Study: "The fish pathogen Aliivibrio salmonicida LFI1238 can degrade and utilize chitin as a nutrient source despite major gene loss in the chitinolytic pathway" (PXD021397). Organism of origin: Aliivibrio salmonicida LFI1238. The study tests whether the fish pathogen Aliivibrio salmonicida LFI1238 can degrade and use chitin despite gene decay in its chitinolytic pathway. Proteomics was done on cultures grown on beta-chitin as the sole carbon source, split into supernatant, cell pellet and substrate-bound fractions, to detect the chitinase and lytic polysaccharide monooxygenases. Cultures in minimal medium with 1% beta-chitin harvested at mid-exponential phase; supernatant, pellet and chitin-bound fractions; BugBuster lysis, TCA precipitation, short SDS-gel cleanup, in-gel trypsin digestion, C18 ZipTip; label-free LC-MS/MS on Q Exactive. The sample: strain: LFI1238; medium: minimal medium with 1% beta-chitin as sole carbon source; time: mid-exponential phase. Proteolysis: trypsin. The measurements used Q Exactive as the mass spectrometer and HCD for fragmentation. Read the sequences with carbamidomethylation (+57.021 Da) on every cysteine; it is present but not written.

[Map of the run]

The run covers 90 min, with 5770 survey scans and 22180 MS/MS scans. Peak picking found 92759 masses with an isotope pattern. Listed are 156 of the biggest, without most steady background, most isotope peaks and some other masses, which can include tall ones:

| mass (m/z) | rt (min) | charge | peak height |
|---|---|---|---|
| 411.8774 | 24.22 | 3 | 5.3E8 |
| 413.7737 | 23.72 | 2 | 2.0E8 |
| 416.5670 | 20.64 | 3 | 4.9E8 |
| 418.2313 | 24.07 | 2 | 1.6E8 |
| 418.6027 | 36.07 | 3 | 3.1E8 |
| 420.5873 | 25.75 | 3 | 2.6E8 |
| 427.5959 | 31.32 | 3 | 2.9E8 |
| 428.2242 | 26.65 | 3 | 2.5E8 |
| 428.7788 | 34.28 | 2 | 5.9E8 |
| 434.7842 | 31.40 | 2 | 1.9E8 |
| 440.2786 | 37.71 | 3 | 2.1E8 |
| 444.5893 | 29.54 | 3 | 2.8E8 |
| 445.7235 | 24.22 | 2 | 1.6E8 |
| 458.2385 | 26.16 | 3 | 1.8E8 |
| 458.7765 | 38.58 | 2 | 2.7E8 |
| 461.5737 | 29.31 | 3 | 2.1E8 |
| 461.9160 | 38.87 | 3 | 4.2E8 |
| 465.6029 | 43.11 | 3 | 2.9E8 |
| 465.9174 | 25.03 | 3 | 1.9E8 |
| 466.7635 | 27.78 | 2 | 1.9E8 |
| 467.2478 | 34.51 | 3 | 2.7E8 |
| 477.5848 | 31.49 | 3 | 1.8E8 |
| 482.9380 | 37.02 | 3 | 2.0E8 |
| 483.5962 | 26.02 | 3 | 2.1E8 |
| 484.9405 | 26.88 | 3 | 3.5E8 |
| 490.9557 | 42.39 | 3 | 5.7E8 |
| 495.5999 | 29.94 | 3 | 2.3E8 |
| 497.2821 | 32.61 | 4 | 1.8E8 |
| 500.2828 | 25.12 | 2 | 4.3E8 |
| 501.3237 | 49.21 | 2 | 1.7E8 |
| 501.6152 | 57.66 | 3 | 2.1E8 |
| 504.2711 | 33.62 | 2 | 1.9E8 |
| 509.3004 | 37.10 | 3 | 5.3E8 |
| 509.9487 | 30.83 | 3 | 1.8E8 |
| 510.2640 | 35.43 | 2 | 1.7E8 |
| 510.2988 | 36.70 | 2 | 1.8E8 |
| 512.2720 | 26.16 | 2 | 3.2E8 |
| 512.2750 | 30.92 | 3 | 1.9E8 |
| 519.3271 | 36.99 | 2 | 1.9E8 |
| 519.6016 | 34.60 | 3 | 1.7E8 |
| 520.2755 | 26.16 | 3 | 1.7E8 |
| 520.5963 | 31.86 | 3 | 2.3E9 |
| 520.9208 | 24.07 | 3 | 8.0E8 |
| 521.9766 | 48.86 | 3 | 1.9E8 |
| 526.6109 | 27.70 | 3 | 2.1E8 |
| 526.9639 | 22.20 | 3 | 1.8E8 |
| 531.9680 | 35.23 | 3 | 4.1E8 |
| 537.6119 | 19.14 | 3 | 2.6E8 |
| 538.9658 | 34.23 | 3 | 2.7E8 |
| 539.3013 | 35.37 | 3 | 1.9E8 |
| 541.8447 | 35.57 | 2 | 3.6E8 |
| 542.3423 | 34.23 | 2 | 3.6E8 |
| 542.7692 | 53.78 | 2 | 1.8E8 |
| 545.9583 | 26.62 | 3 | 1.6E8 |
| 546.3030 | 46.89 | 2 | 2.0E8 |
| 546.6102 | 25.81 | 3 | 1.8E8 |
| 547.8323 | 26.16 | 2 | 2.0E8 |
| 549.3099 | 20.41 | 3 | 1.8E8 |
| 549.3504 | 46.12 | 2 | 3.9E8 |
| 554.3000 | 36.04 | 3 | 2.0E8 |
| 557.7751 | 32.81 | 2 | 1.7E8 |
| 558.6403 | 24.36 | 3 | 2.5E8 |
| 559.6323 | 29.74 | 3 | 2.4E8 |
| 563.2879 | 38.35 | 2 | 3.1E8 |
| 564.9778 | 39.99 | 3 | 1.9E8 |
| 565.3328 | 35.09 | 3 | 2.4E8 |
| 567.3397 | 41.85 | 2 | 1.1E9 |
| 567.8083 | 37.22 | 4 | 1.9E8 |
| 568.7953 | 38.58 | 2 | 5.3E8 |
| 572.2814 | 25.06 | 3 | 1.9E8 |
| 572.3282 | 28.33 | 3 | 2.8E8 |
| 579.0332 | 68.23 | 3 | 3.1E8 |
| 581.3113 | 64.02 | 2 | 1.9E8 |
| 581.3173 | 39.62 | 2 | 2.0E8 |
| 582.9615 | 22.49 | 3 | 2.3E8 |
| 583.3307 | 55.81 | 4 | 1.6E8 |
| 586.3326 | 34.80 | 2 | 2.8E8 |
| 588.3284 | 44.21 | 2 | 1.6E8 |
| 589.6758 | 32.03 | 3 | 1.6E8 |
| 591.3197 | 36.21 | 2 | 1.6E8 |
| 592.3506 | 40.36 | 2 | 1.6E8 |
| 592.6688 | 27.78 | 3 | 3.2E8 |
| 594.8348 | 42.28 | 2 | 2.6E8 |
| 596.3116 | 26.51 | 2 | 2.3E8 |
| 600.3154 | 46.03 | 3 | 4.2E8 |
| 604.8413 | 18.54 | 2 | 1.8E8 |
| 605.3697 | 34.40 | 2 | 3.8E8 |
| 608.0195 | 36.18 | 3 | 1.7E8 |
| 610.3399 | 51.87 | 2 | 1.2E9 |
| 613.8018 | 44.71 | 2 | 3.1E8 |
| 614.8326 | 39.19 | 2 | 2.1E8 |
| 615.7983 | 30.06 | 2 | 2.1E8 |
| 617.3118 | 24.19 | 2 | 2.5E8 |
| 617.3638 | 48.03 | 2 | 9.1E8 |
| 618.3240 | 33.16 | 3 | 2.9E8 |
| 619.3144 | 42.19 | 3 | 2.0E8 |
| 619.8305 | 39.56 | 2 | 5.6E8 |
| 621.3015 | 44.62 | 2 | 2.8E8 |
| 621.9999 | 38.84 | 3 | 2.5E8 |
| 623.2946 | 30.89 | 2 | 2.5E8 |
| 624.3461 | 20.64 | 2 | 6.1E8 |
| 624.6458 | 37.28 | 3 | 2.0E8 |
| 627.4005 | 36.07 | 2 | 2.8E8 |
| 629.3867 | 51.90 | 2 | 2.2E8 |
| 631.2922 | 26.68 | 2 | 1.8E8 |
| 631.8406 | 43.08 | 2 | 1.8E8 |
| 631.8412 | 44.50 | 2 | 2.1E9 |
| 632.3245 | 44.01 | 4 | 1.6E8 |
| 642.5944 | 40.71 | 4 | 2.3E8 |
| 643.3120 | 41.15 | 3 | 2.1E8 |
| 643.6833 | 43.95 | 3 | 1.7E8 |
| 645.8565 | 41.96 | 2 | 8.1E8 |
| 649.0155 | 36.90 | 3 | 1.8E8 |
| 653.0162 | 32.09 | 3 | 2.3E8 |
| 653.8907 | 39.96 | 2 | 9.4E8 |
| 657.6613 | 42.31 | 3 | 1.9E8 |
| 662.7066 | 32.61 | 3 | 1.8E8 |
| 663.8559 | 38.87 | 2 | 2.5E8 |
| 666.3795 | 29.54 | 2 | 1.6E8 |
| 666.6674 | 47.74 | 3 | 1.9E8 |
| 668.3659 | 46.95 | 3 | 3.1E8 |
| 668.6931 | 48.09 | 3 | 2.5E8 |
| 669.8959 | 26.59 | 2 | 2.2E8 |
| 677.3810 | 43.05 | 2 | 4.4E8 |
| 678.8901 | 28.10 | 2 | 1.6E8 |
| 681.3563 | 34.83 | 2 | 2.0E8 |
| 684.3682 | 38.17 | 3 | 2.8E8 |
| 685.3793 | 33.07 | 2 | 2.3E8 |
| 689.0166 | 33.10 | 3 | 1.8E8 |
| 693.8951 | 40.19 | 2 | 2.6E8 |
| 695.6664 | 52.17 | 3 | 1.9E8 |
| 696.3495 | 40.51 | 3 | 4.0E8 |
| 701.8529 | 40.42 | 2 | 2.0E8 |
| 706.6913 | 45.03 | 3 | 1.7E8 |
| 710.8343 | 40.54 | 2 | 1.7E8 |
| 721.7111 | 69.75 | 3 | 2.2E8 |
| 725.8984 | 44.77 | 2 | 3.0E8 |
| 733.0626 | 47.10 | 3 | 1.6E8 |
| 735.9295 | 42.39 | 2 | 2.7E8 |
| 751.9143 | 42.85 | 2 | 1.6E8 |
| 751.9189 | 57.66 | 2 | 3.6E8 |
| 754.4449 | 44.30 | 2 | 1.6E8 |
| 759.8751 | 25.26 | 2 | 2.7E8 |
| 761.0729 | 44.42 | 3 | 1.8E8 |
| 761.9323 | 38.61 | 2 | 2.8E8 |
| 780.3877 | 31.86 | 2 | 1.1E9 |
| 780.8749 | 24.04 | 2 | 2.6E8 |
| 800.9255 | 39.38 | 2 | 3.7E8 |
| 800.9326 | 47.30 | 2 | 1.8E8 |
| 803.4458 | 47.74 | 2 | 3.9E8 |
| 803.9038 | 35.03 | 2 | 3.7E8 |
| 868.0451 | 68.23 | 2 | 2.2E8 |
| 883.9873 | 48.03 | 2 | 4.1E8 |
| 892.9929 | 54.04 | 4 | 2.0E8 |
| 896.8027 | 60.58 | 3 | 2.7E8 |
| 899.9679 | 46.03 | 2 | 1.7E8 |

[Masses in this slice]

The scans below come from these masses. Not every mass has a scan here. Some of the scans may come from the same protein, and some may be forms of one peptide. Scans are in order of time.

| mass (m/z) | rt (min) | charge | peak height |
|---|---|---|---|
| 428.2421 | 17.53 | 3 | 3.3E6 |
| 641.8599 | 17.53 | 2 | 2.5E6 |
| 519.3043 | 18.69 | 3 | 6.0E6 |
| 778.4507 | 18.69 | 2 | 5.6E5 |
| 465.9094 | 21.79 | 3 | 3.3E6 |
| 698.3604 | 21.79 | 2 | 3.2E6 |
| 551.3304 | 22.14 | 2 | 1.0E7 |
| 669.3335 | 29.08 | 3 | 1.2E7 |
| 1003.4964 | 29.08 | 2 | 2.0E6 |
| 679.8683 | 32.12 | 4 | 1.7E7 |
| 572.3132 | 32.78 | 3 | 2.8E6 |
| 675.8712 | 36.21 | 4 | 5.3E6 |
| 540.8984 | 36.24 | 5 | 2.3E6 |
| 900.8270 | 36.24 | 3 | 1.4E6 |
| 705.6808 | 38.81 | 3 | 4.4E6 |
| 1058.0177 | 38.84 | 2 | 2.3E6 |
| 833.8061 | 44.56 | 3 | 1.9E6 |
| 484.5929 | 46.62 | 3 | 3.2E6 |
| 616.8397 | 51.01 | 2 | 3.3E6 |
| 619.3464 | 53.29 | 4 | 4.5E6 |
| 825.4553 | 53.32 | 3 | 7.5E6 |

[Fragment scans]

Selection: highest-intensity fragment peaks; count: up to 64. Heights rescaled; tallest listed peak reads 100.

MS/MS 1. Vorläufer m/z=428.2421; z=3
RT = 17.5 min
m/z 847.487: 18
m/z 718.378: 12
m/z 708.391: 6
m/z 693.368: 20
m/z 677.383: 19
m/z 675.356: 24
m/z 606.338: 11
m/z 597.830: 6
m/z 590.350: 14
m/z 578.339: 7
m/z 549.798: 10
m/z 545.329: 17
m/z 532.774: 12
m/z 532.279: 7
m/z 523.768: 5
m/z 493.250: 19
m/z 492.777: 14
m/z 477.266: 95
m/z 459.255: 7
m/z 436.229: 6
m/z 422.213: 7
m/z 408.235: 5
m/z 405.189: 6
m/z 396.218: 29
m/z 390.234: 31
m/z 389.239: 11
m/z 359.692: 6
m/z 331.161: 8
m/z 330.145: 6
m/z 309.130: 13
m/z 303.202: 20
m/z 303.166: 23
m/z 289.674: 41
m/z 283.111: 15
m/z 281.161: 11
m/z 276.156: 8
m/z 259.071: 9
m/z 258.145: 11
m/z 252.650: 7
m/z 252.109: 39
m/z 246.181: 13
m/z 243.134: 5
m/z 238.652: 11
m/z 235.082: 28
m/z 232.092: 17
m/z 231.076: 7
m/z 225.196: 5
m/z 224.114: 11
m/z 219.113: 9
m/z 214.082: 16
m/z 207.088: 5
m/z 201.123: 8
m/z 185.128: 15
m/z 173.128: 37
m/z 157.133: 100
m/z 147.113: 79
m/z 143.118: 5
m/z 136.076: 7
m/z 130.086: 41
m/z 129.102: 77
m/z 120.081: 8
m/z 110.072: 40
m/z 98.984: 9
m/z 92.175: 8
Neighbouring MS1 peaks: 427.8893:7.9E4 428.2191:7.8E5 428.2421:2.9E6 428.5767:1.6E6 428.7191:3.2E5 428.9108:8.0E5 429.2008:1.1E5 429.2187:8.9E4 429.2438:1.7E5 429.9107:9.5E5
First choice: AINHGLSISSGVK (confident)
Ions assigned: 147.113 [y1]; 246.181 [y2]; 303.202 [y3]; 390.234 [y4]; 477.266 [y5]; 590.350 [y6]; 677.383 [y7]; 847.487 [y9]; 492.777 [y10++]; 549.798 [y11++]; 185.128 [b2]; 436.229 [b4]; 493.250 [b5]; 606.338 [b6]; 693.368 [b7]; 129.102 [y1-H2O]; 130.086 [y1-NH3]; 459.255 [y5-H2O]; 597.830 [y12-NH3++]; 281.161 [b3-H2O]; 675.356 [b7-H2O]; 157.133 [a2]; 408.235 [a4]; 578.339 [a6]; 173.128 [internal LS-CO]; 201.123 [internal LS]; 214.082 [internal SSG-H2O]; 224.114 [internal NH-CO]; 232.092 [internal SSG]; 252.109 [internal NH]; 258.145 [internal GLS]; 309.130 [internal NHG]; 331.161 [internal SSGV]; 422.213 [internal INHG]; 110.072 [imm H]

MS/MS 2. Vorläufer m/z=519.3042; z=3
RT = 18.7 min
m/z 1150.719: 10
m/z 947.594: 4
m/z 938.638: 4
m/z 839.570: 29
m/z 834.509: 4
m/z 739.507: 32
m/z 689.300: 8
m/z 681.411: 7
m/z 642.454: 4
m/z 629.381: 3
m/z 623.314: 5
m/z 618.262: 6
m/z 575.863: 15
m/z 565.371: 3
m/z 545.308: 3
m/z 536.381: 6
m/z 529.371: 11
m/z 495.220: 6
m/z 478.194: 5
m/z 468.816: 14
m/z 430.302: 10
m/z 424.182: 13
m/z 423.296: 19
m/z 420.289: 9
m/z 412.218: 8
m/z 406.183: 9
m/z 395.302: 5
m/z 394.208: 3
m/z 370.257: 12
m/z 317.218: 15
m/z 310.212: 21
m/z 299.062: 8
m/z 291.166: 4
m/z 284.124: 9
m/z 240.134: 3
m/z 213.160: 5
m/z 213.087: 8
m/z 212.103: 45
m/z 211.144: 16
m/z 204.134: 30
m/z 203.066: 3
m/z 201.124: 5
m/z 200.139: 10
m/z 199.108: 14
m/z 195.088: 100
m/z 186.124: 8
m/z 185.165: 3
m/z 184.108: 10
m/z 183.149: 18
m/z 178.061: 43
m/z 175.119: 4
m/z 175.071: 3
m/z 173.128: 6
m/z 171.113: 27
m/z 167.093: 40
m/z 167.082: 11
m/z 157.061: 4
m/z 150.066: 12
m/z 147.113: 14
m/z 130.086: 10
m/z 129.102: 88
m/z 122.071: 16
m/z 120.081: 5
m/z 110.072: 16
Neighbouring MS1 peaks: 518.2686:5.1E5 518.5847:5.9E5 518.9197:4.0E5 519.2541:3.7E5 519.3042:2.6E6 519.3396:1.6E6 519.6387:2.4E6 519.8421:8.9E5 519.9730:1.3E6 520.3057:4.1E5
First choice: GHPNPDAKPIVLIGK (confident)
Ions assigned: 147.113 [y1]; 204.134 [y2]; 317.218 [y3]; 430.302 [y4]; 529.371 [y5]; 642.454 [y6]; 739.507 [y7]; 370.257 [y7++]; 938.638 [y9]; 1150.719 [y11]; 575.863 [y11++]; 681.411 [y13++]; 195.088 [b2]; 406.183 [b4]; 618.262 [b6]; 689.300 [b7]; 129.102 [y1-H2O]; 130.086 [y1-NH3]; 186.124 [y2-H2O]; 167.093 [a2]; 284.124 [internal PDA]; 310.212 [internal PIV]; 412.218 [internal PDAK]; 423.296 [internal PIVL]; 424.182 [internal PNPD]; 495.220 [internal PNPDA]; 536.381 [internal PIVLI]; 623.314 [internal PNPDAK]; 110.072 [imm H]

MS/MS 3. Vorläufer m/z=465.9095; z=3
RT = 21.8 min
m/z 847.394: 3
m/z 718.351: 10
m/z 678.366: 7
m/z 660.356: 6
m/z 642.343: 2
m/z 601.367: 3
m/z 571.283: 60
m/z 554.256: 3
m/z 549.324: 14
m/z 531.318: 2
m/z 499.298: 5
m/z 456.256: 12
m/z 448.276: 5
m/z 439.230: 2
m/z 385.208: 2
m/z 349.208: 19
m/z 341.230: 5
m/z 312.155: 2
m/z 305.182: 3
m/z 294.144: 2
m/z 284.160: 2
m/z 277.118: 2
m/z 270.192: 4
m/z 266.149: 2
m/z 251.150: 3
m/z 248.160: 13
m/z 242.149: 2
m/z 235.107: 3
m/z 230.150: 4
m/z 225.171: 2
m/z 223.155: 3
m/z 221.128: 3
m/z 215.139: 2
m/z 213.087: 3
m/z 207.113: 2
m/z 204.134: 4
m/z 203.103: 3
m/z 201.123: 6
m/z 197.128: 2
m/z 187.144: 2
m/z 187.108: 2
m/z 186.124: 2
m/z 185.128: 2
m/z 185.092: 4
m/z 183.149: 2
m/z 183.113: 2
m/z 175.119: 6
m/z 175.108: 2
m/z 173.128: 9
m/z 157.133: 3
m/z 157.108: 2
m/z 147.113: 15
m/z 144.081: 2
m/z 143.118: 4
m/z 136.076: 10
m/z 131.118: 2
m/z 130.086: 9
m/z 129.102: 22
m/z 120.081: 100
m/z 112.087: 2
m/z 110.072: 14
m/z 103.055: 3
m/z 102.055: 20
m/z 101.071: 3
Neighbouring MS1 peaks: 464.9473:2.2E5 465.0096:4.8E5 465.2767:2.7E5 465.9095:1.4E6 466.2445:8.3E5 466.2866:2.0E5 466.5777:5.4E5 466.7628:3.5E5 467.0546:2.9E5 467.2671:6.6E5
First choice: RLADDFETVTTK (confident)
Ions assigned: 147.113 [y1]; 248.160 [y2]; 349.208 [y3]; 175.108 [y3++]; 448.276 [y4]; 549.324 [y5]; 678.366 [y6]; 270.192 [b2]; 341.230 [b3]; 456.256 [b4]; 571.283 [b5]; 718.351 [b6]; 847.394 [b7]; 129.102 [y1-H2O]; 130.086 [y1-NH3]; 230.150 [y2-H2O]; 531.318 [y5-H2O]; 660.356 [y6-H2O]; 439.230 [b4-NH3]; 554.256 [b5-NH3]; 157.133 [internal LA-CO]; 173.128 [internal TV-CO]; 183.113 [internal TV-H2O]; 185.092 [internal TT-H2O]; 185.128 [internal LA]; 201.123 [internal TV]; 203.103 [internal TT]; 277.118 [internal FE]; 102.055 [imm E]; 112.087 [imm R-NH3]; 120.081 [imm F]

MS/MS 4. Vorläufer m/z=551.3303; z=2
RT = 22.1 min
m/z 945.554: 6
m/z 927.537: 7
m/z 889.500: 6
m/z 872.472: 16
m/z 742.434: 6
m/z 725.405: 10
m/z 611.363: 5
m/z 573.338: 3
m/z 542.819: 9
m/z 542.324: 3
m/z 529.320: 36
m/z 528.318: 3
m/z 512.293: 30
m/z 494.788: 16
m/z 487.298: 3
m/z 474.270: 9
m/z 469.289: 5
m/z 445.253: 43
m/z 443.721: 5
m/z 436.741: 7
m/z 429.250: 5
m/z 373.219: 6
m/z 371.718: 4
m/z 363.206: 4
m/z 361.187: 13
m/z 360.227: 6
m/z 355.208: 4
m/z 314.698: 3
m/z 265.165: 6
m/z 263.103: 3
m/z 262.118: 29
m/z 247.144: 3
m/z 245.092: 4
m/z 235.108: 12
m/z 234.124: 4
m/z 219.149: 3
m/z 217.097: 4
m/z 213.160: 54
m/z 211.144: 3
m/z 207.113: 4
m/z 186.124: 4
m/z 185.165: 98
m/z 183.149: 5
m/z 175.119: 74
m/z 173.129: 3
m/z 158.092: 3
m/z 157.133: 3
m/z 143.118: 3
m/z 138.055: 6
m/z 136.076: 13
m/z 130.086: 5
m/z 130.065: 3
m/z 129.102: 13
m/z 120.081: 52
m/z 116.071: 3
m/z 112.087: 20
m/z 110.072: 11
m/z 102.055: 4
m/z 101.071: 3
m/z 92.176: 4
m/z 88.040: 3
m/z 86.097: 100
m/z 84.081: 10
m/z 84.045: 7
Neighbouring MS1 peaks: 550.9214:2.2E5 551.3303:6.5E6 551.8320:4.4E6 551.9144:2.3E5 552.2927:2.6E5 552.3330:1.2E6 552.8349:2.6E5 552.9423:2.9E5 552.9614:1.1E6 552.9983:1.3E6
First choice: LVFNVPTRR (confident)
Ions assigned: 175.119 [y1]; 529.320 [y4]; 265.165 [y4++]; 314.698 [y5++]; 742.434 [y6]; 371.718 [y6++]; 889.500 [y7]; 445.253 [y7++]; 494.788 [y8++]; 213.160 [b2]; 360.227 [b3]; 474.270 [b4]; 573.338 [b5]; 927.537 [b8]; 158.092 [y1-NH3]; 512.293 [y4-NH3]; 611.363 [y5-NH3]; 725.405 [y6-NH3]; 363.206 [y6-NH3++]; 872.472 [y7-NH3]; 436.741 [y7-NH3++]; 185.165 [a2]; 542.324 [precursor-H2O++]; 542.819 [precursor-NH3++]; 219.149 [internal VF-CO]; 234.124 [internal FN-CO]; 247.144 [internal VF]; 262.118 [internal FN]; 355.208 [internal PTR]; 361.187 [internal VFN]; 86.097 [imm L/I]; 112.087 [imm R-NH3]; 120.081 [imm F]

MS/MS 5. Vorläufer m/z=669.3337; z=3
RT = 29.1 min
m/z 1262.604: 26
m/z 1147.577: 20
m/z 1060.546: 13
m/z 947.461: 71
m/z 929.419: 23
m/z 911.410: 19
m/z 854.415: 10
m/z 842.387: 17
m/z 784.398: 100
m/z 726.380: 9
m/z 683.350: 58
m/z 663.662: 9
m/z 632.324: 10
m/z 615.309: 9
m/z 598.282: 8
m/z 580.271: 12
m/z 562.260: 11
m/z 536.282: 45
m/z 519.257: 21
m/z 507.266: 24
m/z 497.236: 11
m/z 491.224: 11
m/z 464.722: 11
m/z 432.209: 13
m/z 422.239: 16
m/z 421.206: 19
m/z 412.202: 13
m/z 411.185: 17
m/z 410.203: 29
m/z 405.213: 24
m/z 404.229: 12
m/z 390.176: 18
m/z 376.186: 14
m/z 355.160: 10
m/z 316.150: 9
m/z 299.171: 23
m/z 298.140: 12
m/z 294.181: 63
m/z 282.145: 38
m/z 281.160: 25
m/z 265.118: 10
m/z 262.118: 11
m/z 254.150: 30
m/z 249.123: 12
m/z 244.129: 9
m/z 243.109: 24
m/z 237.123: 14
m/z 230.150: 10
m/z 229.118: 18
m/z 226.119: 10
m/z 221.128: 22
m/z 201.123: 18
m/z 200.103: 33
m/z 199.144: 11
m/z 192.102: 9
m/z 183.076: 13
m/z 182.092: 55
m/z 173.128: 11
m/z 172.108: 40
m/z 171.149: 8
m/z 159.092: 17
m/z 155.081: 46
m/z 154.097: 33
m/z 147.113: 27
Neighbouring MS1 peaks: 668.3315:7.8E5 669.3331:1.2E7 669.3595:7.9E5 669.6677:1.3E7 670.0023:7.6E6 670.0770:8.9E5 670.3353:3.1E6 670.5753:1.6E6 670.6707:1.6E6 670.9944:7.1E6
First choice: QAVESTKDSLYTFNQFK (confident)
Ions assigned: 147.113 [y1]; 294.181 [y2]; 422.239 [y3]; 536.282 [y4]; 683.350 [y5]; 784.398 [y6]; 947.461 [y7]; 1060.546 [y8]; 1147.577 [y9]; 1262.604 [y10]; 854.415 [y14++]; 200.103 [b2]; 299.171 [b3]; 404.229 [y3-H2O]; 405.213 [y3-NH3]; 519.257 [y4-NH3]; 182.092 [b2-H2O]; 183.076 [b2-NH3]; 281.160 [b3-H2O]; 282.145 [b3-NH3]; 410.203 [b4-H2O]; 411.185 [b4-NH3]; 497.236 [b5-H2O]; 598.282 [b6-H2O]; 726.380 [b7-H2O]; 842.387 [b8-NH3]; 421.206 [b8-H2O++]; 929.419 [b9-NH3]; 464.722 [b9-H2O++]; 172.108 [a2]; 663.662 [precursor-NH3+++]; 173.128 [internal SL-CO]; 201.123 [internal SL]; 221.128 [internal TF-CO]; 229.118 [internal VE]; 230.150 [internal TK]; 237.123 [internal YT-CO]; 243.109 [internal NQ]; 244.129 [internal KD]; 249.123 [internal TF]; 262.118 [internal FN]; 265.118 [internal YT]; 298.140 [internal VES-H2O]; 316.150 [internal VES]; 390.176 [internal FNQ]; 432.209 [internal STKD]; 491.224 [internal TFNQ]

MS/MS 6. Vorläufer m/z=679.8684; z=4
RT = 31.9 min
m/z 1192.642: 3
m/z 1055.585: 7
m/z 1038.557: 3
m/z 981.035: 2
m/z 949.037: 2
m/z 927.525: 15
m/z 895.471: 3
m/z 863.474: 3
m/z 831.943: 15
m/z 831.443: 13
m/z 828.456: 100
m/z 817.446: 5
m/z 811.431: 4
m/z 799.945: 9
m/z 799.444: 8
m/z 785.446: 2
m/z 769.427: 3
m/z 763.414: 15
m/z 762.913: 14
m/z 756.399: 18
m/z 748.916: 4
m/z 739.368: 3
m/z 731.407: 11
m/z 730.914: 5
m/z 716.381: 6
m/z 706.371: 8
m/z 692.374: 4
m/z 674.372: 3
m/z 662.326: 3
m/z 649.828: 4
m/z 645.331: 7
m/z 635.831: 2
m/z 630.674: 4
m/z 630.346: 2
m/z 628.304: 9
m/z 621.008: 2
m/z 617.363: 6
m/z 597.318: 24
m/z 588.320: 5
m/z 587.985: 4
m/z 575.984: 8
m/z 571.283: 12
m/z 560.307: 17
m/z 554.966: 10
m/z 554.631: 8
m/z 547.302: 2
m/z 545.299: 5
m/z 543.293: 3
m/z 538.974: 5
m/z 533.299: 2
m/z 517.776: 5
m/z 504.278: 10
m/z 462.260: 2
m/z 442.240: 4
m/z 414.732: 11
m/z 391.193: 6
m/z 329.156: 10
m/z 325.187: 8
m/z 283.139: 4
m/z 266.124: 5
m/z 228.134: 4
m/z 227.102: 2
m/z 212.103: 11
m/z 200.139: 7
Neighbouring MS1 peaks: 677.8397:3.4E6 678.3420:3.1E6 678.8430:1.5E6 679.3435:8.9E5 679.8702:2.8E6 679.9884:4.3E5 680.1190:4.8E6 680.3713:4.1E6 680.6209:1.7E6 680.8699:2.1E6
First choice: RGDLEGKPGQM[+15.9949]LLLHQVPNILSER (confident)
Ions assigned: 391.193 [y3]; 504.278 [y4]; 617.363 [y5]; 731.407 [y6]; 828.456 [y7]; 414.732 [y7++]; 927.525 [y8]; 1055.585 [y9]; 1192.642 [y10]; 981.035 [y17++]; 329.156 [b3]; 442.240 [b4]; 571.283 [b5]; 628.304 [b6]; 756.399 [b7]; 649.828 [b12++]; 706.371 [b13++]; 762.913 [b14++]; 831.443 [b15++]; 554.631 [b15+++]; 895.471 [b16++]; 597.318 [b16+++]; 630.346 [b17+++]; 811.431 [y7-NH3]; 1038.557 [y9-NH3]; 949.037 [y17-CH4SO++]; 739.368 [b7-NH3]; 200.139 [internal QV-CO]; 212.103 [internal PN]; 228.134 [internal QV]; 266.124 [internal HQ]; 283.139 [internal PGQ]; 325.187 [internal QVP]; 554.966 [b15+++ isotope]; 763.414 [b14++ isotope]; 831.943 [b15++ isotope]

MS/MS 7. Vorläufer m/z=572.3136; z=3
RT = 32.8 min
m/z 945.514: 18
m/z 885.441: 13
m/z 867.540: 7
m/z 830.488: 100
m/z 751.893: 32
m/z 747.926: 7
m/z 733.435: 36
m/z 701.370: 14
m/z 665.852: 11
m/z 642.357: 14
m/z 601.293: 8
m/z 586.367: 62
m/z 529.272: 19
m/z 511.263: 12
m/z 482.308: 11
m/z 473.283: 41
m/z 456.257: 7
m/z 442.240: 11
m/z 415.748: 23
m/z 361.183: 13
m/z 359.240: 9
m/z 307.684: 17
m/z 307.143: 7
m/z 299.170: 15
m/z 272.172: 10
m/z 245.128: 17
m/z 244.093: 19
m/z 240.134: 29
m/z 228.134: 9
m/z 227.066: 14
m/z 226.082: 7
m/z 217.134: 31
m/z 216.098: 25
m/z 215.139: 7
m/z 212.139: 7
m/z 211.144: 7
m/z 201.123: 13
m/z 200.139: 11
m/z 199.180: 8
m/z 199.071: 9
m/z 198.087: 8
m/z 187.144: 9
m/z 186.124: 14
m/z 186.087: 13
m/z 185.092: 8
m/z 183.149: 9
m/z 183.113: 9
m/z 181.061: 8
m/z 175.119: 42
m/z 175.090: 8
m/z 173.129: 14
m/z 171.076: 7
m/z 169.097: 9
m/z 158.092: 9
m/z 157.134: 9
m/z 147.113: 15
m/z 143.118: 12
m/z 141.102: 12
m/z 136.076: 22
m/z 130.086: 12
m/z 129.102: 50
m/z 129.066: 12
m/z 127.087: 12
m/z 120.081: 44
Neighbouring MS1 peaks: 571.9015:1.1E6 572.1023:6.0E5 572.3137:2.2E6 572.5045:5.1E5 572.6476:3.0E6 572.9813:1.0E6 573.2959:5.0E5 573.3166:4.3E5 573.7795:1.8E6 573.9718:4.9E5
First choice: VLLVGCGKERELGER (possible)
Ions assigned: 175.119 [y1]; 361.183 [y3]; 751.893 [y13++]; 642.357 [b6]; 158.092 [y1-NH3]; 456.257 [y4-H2O]

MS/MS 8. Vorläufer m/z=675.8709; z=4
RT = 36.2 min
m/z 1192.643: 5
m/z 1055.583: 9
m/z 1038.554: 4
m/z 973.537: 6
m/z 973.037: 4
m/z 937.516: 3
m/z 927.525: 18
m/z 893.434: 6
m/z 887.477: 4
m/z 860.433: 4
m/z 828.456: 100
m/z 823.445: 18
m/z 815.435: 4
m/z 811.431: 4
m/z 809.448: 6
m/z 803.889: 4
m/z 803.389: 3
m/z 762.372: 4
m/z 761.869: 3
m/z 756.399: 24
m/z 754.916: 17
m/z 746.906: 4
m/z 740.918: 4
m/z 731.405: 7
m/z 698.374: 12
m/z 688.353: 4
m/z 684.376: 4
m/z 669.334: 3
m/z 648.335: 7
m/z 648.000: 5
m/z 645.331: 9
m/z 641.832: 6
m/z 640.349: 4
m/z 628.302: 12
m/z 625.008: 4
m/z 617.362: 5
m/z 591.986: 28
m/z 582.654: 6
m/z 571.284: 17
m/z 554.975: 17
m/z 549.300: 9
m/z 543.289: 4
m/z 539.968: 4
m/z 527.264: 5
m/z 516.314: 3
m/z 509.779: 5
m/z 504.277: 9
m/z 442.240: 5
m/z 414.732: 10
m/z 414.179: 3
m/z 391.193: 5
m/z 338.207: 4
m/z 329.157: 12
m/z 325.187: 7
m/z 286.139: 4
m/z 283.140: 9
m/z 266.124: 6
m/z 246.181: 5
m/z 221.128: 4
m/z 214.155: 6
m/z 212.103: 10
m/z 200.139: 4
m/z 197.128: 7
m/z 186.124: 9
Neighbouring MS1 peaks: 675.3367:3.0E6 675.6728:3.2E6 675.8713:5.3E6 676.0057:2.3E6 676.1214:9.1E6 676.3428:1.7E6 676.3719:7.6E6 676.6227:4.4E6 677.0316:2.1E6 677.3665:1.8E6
Against scan 6, the neutral mass is about 15.99 Da lighter. Recurring here: that scan's y4, y5, y6, y7, y7++, y8, y9 and y10. Moved by the same mass, divided by the ion's charge: scan 6's b12++ to 641.832, b13++ to 698.374, b14++ to 754.916, b15++ to 823.445, b15+++ to 549.300.
First choice: RGDLEGKPGQMLLLHQVPNILSER (confident)
Ions assigned: 391.193 [y3]; 504.277 [y4]; 617.362 [y5]; 731.405 [y6]; 828.456 [y7]; 414.732 [y7++]; 927.525 [y8]; 1055.583 [y9]; 1192.643 [y10]; 973.037 [y17++]; 329.157 [b3]; 442.240 [b4]; 571.284 [b5]; 628.302 [b6]; 756.399 [b7]; 641.832 [b12++]; 698.374 [b13++]; 754.916 [b14++]; 823.445 [b15++]; 549.300 [b15+++]; 887.477 [b16++]; 591.986 [b16+++]; 625.008 [b17+++]; 811.431 [y7-NH3]; 1038.554 [y9-NH3]; 543.289 [a5]; 186.124 [internal GK]; 197.128 [internal VP]; 212.103 [internal PN]; 266.124 [internal HQ]; 283.140 [internal PGQ]; 286.139 [internal GDL]; 325.187 [internal QVP]; 414.179 [internal PGQM]; 527.264 [internal PGQML]; 640.349 [internal PGQMLL]; 973.537 [y17++ isotope]

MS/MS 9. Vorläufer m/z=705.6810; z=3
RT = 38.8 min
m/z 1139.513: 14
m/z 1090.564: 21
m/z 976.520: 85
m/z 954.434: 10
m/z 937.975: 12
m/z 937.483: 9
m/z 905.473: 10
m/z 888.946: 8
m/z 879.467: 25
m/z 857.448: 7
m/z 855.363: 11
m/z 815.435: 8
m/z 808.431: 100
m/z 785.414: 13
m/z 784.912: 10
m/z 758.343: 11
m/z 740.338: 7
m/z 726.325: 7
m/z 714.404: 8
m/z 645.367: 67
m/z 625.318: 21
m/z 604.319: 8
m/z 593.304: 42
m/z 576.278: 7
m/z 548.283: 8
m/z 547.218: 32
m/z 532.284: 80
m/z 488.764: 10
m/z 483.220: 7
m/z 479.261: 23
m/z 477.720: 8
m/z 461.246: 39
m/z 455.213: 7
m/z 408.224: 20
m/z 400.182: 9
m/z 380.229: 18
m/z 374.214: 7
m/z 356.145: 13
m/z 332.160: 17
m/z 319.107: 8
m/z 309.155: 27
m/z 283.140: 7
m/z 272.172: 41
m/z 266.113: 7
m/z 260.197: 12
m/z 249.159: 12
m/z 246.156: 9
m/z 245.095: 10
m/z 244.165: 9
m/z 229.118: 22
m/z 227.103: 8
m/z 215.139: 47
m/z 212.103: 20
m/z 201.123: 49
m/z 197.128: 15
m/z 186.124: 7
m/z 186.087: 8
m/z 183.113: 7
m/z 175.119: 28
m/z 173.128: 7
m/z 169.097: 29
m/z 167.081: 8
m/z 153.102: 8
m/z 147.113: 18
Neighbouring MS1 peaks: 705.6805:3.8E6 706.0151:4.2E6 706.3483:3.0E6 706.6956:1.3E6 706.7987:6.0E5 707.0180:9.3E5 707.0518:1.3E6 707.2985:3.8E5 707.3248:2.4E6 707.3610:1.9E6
First choice: DLGNM[+15.9949]PPNVANPAYLASQAR (confident)
Ions assigned: 175.119 [y1]; 246.156 [y2]; 374.214 [y3]; 461.246 [y4]; 532.284 [y5]; 645.367 [y6]; 808.431 [y7]; 879.467 [y8]; 976.520 [y9]; 488.764 [y9++]; 1090.564 [y10]; 784.912 [y15++]; 229.118 [b2]; 400.182 [b4]; 547.218 [b5]; 855.363 [b8]; 954.434 [b9]; 1139.513 [b11]; 483.220 [b5-CH4SO]; 201.123 [a2]; 169.097 [internal PA]; 186.087 [internal AN]; 212.103 [internal PN]; 245.095 [internal M[+15.9949]P]; 283.140 [internal ANP]; 309.155 [internal PPN]; 319.107 [internal GNM[+15.9949]]; 332.160 [internal PAY]; 408.224 [internal PPNV]; 479.261 [internal PPNVA]; 593.304 [internal PPNVAN]; 785.414 [y15++ isotope]

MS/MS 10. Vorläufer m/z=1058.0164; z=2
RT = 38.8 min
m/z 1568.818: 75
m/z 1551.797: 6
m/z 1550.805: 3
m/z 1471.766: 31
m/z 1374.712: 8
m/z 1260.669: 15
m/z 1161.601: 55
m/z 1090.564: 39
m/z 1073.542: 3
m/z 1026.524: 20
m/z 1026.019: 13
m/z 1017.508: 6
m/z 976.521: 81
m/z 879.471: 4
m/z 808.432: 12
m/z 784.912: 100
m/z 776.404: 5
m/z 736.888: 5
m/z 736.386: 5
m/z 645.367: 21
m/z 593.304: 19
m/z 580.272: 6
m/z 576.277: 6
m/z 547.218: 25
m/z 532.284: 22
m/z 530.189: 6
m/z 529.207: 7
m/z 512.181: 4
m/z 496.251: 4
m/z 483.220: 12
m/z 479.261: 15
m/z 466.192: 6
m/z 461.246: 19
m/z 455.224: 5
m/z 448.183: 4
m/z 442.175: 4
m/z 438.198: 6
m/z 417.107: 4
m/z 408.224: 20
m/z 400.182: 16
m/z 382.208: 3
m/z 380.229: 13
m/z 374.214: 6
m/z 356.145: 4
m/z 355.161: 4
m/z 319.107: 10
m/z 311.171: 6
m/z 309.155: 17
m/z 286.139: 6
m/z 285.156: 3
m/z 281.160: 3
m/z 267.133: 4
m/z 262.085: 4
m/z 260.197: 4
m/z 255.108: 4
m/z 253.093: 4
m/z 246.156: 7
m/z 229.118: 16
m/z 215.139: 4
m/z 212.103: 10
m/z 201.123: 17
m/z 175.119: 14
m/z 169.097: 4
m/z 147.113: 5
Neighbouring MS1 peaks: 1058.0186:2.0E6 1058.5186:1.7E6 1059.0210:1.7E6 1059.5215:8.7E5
The same neutral mass as scan 9, at another charge and at about the same time. Recurring here: that scan's y4, y5, y6, y7, y8, y9, y10 and y15++.
First choice: DLGNM[+15.9949]PPNVANPAYLASQAR (confident)
Ions assigned: 175.119 [y1]; 246.156 [y2]; 374.214 [y3]; 461.246 [y4]; 532.284 [y5]; 645.367 [y6]; 808.432 [y7]; 879.471 [y8]; 976.521 [y9]; 1090.564 [y10]; 1161.601 [y11]; 1260.669 [y12]; 1374.712 [y13]; 1471.766 [y14]; 736.386 [y14++]; 1568.818 [y15]; 784.912 [y15++]; 229.118 [b2]; 286.139 [b3]; 400.182 [b4]; 547.218 [b5]; 1073.542 [y10-NH3]; 1550.805 [y15-H2O]; 1551.797 [y15-NH3]; 776.404 [y15-NH3++]; 483.220 [b5-CH4SO]; 529.207 [b5-H2O]; 530.189 [b5-NH3]; 580.272 [b6-CH4SO]; 201.123 [a2]; 1026.019 [precursor-CH4SO++]; 169.097 [internal PA]; 212.103 [internal PN]; 262.085 [internal NM[+15.9949]]; 285.156 [internal LGN]; 309.155 [internal PPN]; 311.171 [internal PNV]; 319.107 [internal GNM[+15.9949]]; 382.208 [internal PNVA]; 408.224 [internal PPNV]; 479.261 [internal PPNVA]; 496.251 [internal PNVAN]; 593.304 [internal PPNVAN]; 736.888 [y14++ isotope]; 1026.524 [precursor-CH4SO++ isotope]

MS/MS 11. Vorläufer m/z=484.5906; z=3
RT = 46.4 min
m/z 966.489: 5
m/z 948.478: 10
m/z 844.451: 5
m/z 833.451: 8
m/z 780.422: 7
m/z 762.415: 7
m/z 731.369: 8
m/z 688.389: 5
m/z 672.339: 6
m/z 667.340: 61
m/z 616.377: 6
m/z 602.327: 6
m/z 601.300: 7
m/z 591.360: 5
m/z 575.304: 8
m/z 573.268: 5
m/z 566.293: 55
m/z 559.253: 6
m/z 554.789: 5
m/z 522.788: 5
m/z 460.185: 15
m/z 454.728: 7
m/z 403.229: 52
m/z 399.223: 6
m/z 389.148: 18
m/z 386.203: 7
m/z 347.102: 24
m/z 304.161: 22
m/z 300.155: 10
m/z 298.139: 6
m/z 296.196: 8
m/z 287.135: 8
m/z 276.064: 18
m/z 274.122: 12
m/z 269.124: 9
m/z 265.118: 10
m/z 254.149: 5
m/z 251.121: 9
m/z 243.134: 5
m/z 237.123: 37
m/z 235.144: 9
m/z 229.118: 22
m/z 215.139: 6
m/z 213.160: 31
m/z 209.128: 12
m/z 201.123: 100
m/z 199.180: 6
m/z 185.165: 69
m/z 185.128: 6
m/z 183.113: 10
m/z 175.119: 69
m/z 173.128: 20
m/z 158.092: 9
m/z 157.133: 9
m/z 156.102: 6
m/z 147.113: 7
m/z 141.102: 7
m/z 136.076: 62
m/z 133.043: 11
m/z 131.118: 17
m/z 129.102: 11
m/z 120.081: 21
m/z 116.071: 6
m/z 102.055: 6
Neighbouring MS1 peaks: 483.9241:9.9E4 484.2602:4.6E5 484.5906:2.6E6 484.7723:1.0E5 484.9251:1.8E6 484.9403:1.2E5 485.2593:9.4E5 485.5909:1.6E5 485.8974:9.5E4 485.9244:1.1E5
First choice: LVLCDALTYVER (confident)
Ions assigned: 175.119 [y1]; 304.161 [y2]; 403.229 [y3]; 566.293 [y4]; 667.340 [y5]; 780.422 [y6]; 966.489 [y8]; 213.160 [b2]; 601.300 [b5]; 672.339 [b6]; 158.092 [y1-NH3]; 287.135 [y2-NH3]; 386.203 [y3-NH3]; 762.415 [y6-H2O]; 833.451 [y7-H2O]; 948.478 [y8-H2O]; 185.165 [a2]; 157.133 [internal AL-CO]; 185.128 [internal AL]; 201.123 [internal VE-CO]; 215.139 [internal LT]; 229.118 [internal VE]; 237.123 [internal TY-CO]; 265.118 [internal TY]; 274.122 [internal LC]; 276.064 [internal CD]; 300.155 [internal DAL]; 347.102 [internal CDA]; 389.148 [internal LCD]; 460.185 [internal LCDA]; 102.055 [imm E]; 133.043 [imm C(cam)]; 136.076 [imm Y]

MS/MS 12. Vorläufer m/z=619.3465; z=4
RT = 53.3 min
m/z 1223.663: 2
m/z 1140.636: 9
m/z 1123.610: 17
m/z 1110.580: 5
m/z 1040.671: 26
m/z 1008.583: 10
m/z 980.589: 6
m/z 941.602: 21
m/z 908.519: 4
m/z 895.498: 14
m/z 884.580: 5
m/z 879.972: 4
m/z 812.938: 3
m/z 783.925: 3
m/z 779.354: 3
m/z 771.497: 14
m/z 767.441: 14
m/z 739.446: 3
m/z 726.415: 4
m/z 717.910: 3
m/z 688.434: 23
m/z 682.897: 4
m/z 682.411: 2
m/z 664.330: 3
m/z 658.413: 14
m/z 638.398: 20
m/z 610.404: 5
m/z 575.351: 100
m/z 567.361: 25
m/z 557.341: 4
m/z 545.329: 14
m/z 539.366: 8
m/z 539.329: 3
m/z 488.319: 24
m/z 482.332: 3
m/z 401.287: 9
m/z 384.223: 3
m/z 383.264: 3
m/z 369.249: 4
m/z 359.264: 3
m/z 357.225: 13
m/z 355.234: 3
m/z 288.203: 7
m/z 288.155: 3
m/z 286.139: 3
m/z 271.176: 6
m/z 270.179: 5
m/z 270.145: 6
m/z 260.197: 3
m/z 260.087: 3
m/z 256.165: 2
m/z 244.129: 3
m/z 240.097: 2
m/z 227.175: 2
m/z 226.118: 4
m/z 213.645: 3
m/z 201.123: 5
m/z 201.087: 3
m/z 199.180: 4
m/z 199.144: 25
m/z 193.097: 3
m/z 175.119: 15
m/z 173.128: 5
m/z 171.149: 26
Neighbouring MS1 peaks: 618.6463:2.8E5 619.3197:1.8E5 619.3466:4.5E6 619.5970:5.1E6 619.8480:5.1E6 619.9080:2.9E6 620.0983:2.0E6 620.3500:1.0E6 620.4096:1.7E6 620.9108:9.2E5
First choice: RLSPIAEQLDKISDGYISSLLR (confident)
Ions assigned: 175.119 [y1]; 288.203 [y2]; 401.287 [y3]; 488.319 [y4]; 575.351 [y5]; 688.434 [y6]; 908.519 [y8]; 1110.580 [y10]; 1223.663 [y11]; 357.225 [b3]; 567.361 [b5]; 638.398 [b6]; 767.441 [b7]; 384.223 [b7++]; 895.498 [b8]; 1008.583 [b9]; 1123.610 [b10]; 682.897 [b12++]; 726.415 [b13++]; 783.925 [b14++]; 271.176 [y2-NH3]; 557.341 [y5-H2O]; 539.366 [a5]; 610.404 [a6]; 739.446 [a7]; 980.589 [a9]; 173.128 [internal LS-CO]; 199.180 [internal LL-CO]; 201.087 [internal AE]; 201.123 [internal LS]; 227.175 [internal LL]; 244.129 [internal DK]; 260.087 [internal SDG]; 270.145 [internal ISS-H2O]; 288.155 [internal ISS]
Probable second peptide in the scan: VVVGLLLGEVIK, 2+, precursor 619.91. Ions: 199.144 [b2]; 260.197 [y2]; 355.234 [b4]; 359.264 [y3]; 545.329 [y5]; 658.413 [y6]; 771.497 [y7]; 884.580 [y8]; 941.602 [y9]; 1040.671 [y10]

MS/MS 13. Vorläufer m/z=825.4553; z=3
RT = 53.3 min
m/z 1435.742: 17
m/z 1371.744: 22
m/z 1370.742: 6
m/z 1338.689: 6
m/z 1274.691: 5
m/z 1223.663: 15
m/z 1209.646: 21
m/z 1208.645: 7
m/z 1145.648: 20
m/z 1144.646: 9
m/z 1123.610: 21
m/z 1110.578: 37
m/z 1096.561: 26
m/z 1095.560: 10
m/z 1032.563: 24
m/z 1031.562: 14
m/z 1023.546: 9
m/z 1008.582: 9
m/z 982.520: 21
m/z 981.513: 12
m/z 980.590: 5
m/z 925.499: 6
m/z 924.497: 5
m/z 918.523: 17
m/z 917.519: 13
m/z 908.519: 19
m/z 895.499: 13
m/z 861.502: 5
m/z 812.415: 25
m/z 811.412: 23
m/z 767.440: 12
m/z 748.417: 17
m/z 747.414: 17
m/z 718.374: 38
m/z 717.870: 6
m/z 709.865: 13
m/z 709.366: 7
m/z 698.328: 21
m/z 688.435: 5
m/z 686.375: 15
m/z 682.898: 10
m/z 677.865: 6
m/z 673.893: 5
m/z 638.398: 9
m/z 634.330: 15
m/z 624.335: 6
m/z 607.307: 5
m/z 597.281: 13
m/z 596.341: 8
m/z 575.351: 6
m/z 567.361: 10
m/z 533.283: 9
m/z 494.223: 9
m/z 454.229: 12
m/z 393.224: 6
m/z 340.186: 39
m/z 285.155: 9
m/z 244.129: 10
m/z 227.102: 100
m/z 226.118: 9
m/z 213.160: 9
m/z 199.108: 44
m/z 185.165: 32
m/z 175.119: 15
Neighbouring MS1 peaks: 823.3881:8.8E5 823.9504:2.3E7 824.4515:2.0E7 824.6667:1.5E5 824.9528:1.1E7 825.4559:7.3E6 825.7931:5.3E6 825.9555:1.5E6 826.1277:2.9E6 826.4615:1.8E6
Same neutral mass as scan 12, at another charge and at about the same time. Shared peaks include scan 12's b10, b12++, y1, y5, y6, y8, y10 and y11.
First choice: RLSPIAEQLDKISDGYISSLLR (confident)
Ions assigned: 175.119 [y1]; 575.351 [y5]; 688.435 [y6]; 908.519 [y8]; 1023.546 [y9]; 1110.578 [y10]; 1223.663 [y11]; 567.361 [b5]; 638.398 [b6]; 767.440 [b7]; 895.499 [b8]; 1008.582 [b9]; 1123.610 [b10]; 682.898 [b12++]; 673.893 [b12-H2O++]; 980.590 [a9]
Probable second peptide in the scan: VIPELNGLLTGM[+15.9949]AFR, 2+, precursor 823.95. Ions: 213.160 [b2]; 393.224 [y3]; 597.281 [y5]; 698.328 [y6]; 811.412 [y7]; 924.497 [y8]; 981.513 [y9]; 1095.560 [y10]; 1208.645 [y11]

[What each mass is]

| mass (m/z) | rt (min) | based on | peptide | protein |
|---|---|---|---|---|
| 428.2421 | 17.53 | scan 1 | AINHGLSISSGVK | pepA |
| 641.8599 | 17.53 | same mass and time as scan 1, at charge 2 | AINHGLSISSGVK | pepA |
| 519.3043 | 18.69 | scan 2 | GHPNPDAKPIVLIGK | pepA |
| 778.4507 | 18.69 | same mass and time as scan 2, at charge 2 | GHPNPDAKPIVLIGK | pepA |
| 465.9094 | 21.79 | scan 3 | RLADDFETVTTK | pepA |
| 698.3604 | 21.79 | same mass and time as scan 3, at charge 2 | RLADDFETVTTK | pepA |
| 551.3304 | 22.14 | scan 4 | LVFNVPTRR | pepA |
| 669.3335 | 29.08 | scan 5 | QAVESTKDSLYTFNQFK | pepA |
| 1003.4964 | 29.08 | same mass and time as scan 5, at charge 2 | QAVESTKDSLYTFNQFK | pepA |
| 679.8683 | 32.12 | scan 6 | RGDLEGKPGQM[+15.9949]LLLHQVPNILSER | pepA |
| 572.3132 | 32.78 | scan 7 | VLLVGCGKERELGER (only a guess) | pepA, if the peptide is right |
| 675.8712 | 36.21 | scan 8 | RGDLEGKPGQMLLLHQVPNILSER | pepA |
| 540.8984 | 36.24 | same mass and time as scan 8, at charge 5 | RGDLEGKPGQMLLLHQVPNILSER | pepA |
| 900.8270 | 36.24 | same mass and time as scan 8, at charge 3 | RGDLEGKPGQMLLLHQVPNILSER | pepA |
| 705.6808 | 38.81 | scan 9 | DLGNM[+15.9949]PPNVANPAYLASQAR | pepA |
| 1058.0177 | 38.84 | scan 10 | DLGNM[+15.9949]PPNVANPAYLASQAR | pepA |
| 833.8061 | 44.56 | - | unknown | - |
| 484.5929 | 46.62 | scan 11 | LVLCDALTYVER | pepA |
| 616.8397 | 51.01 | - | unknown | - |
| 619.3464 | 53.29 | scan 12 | RLSPIAEQLDKISDGYISSLLR | pepA |
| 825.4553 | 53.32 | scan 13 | RLSPIAEQLDKISDGYISSLLR | pepA |

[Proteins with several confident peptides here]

- Scans 1, 2, 3, 4, 5, 6, 8, 9, 10, 11, 12 and 13: 9 peptides of Probable cytosol aminopeptidase (pepA, B6EMT2). These scans cover residues 27-72, 128-144, 157-165, 173-185, 189-220, 255-269 and 356-367 of its 502 residues. Scan 7 may belong here too.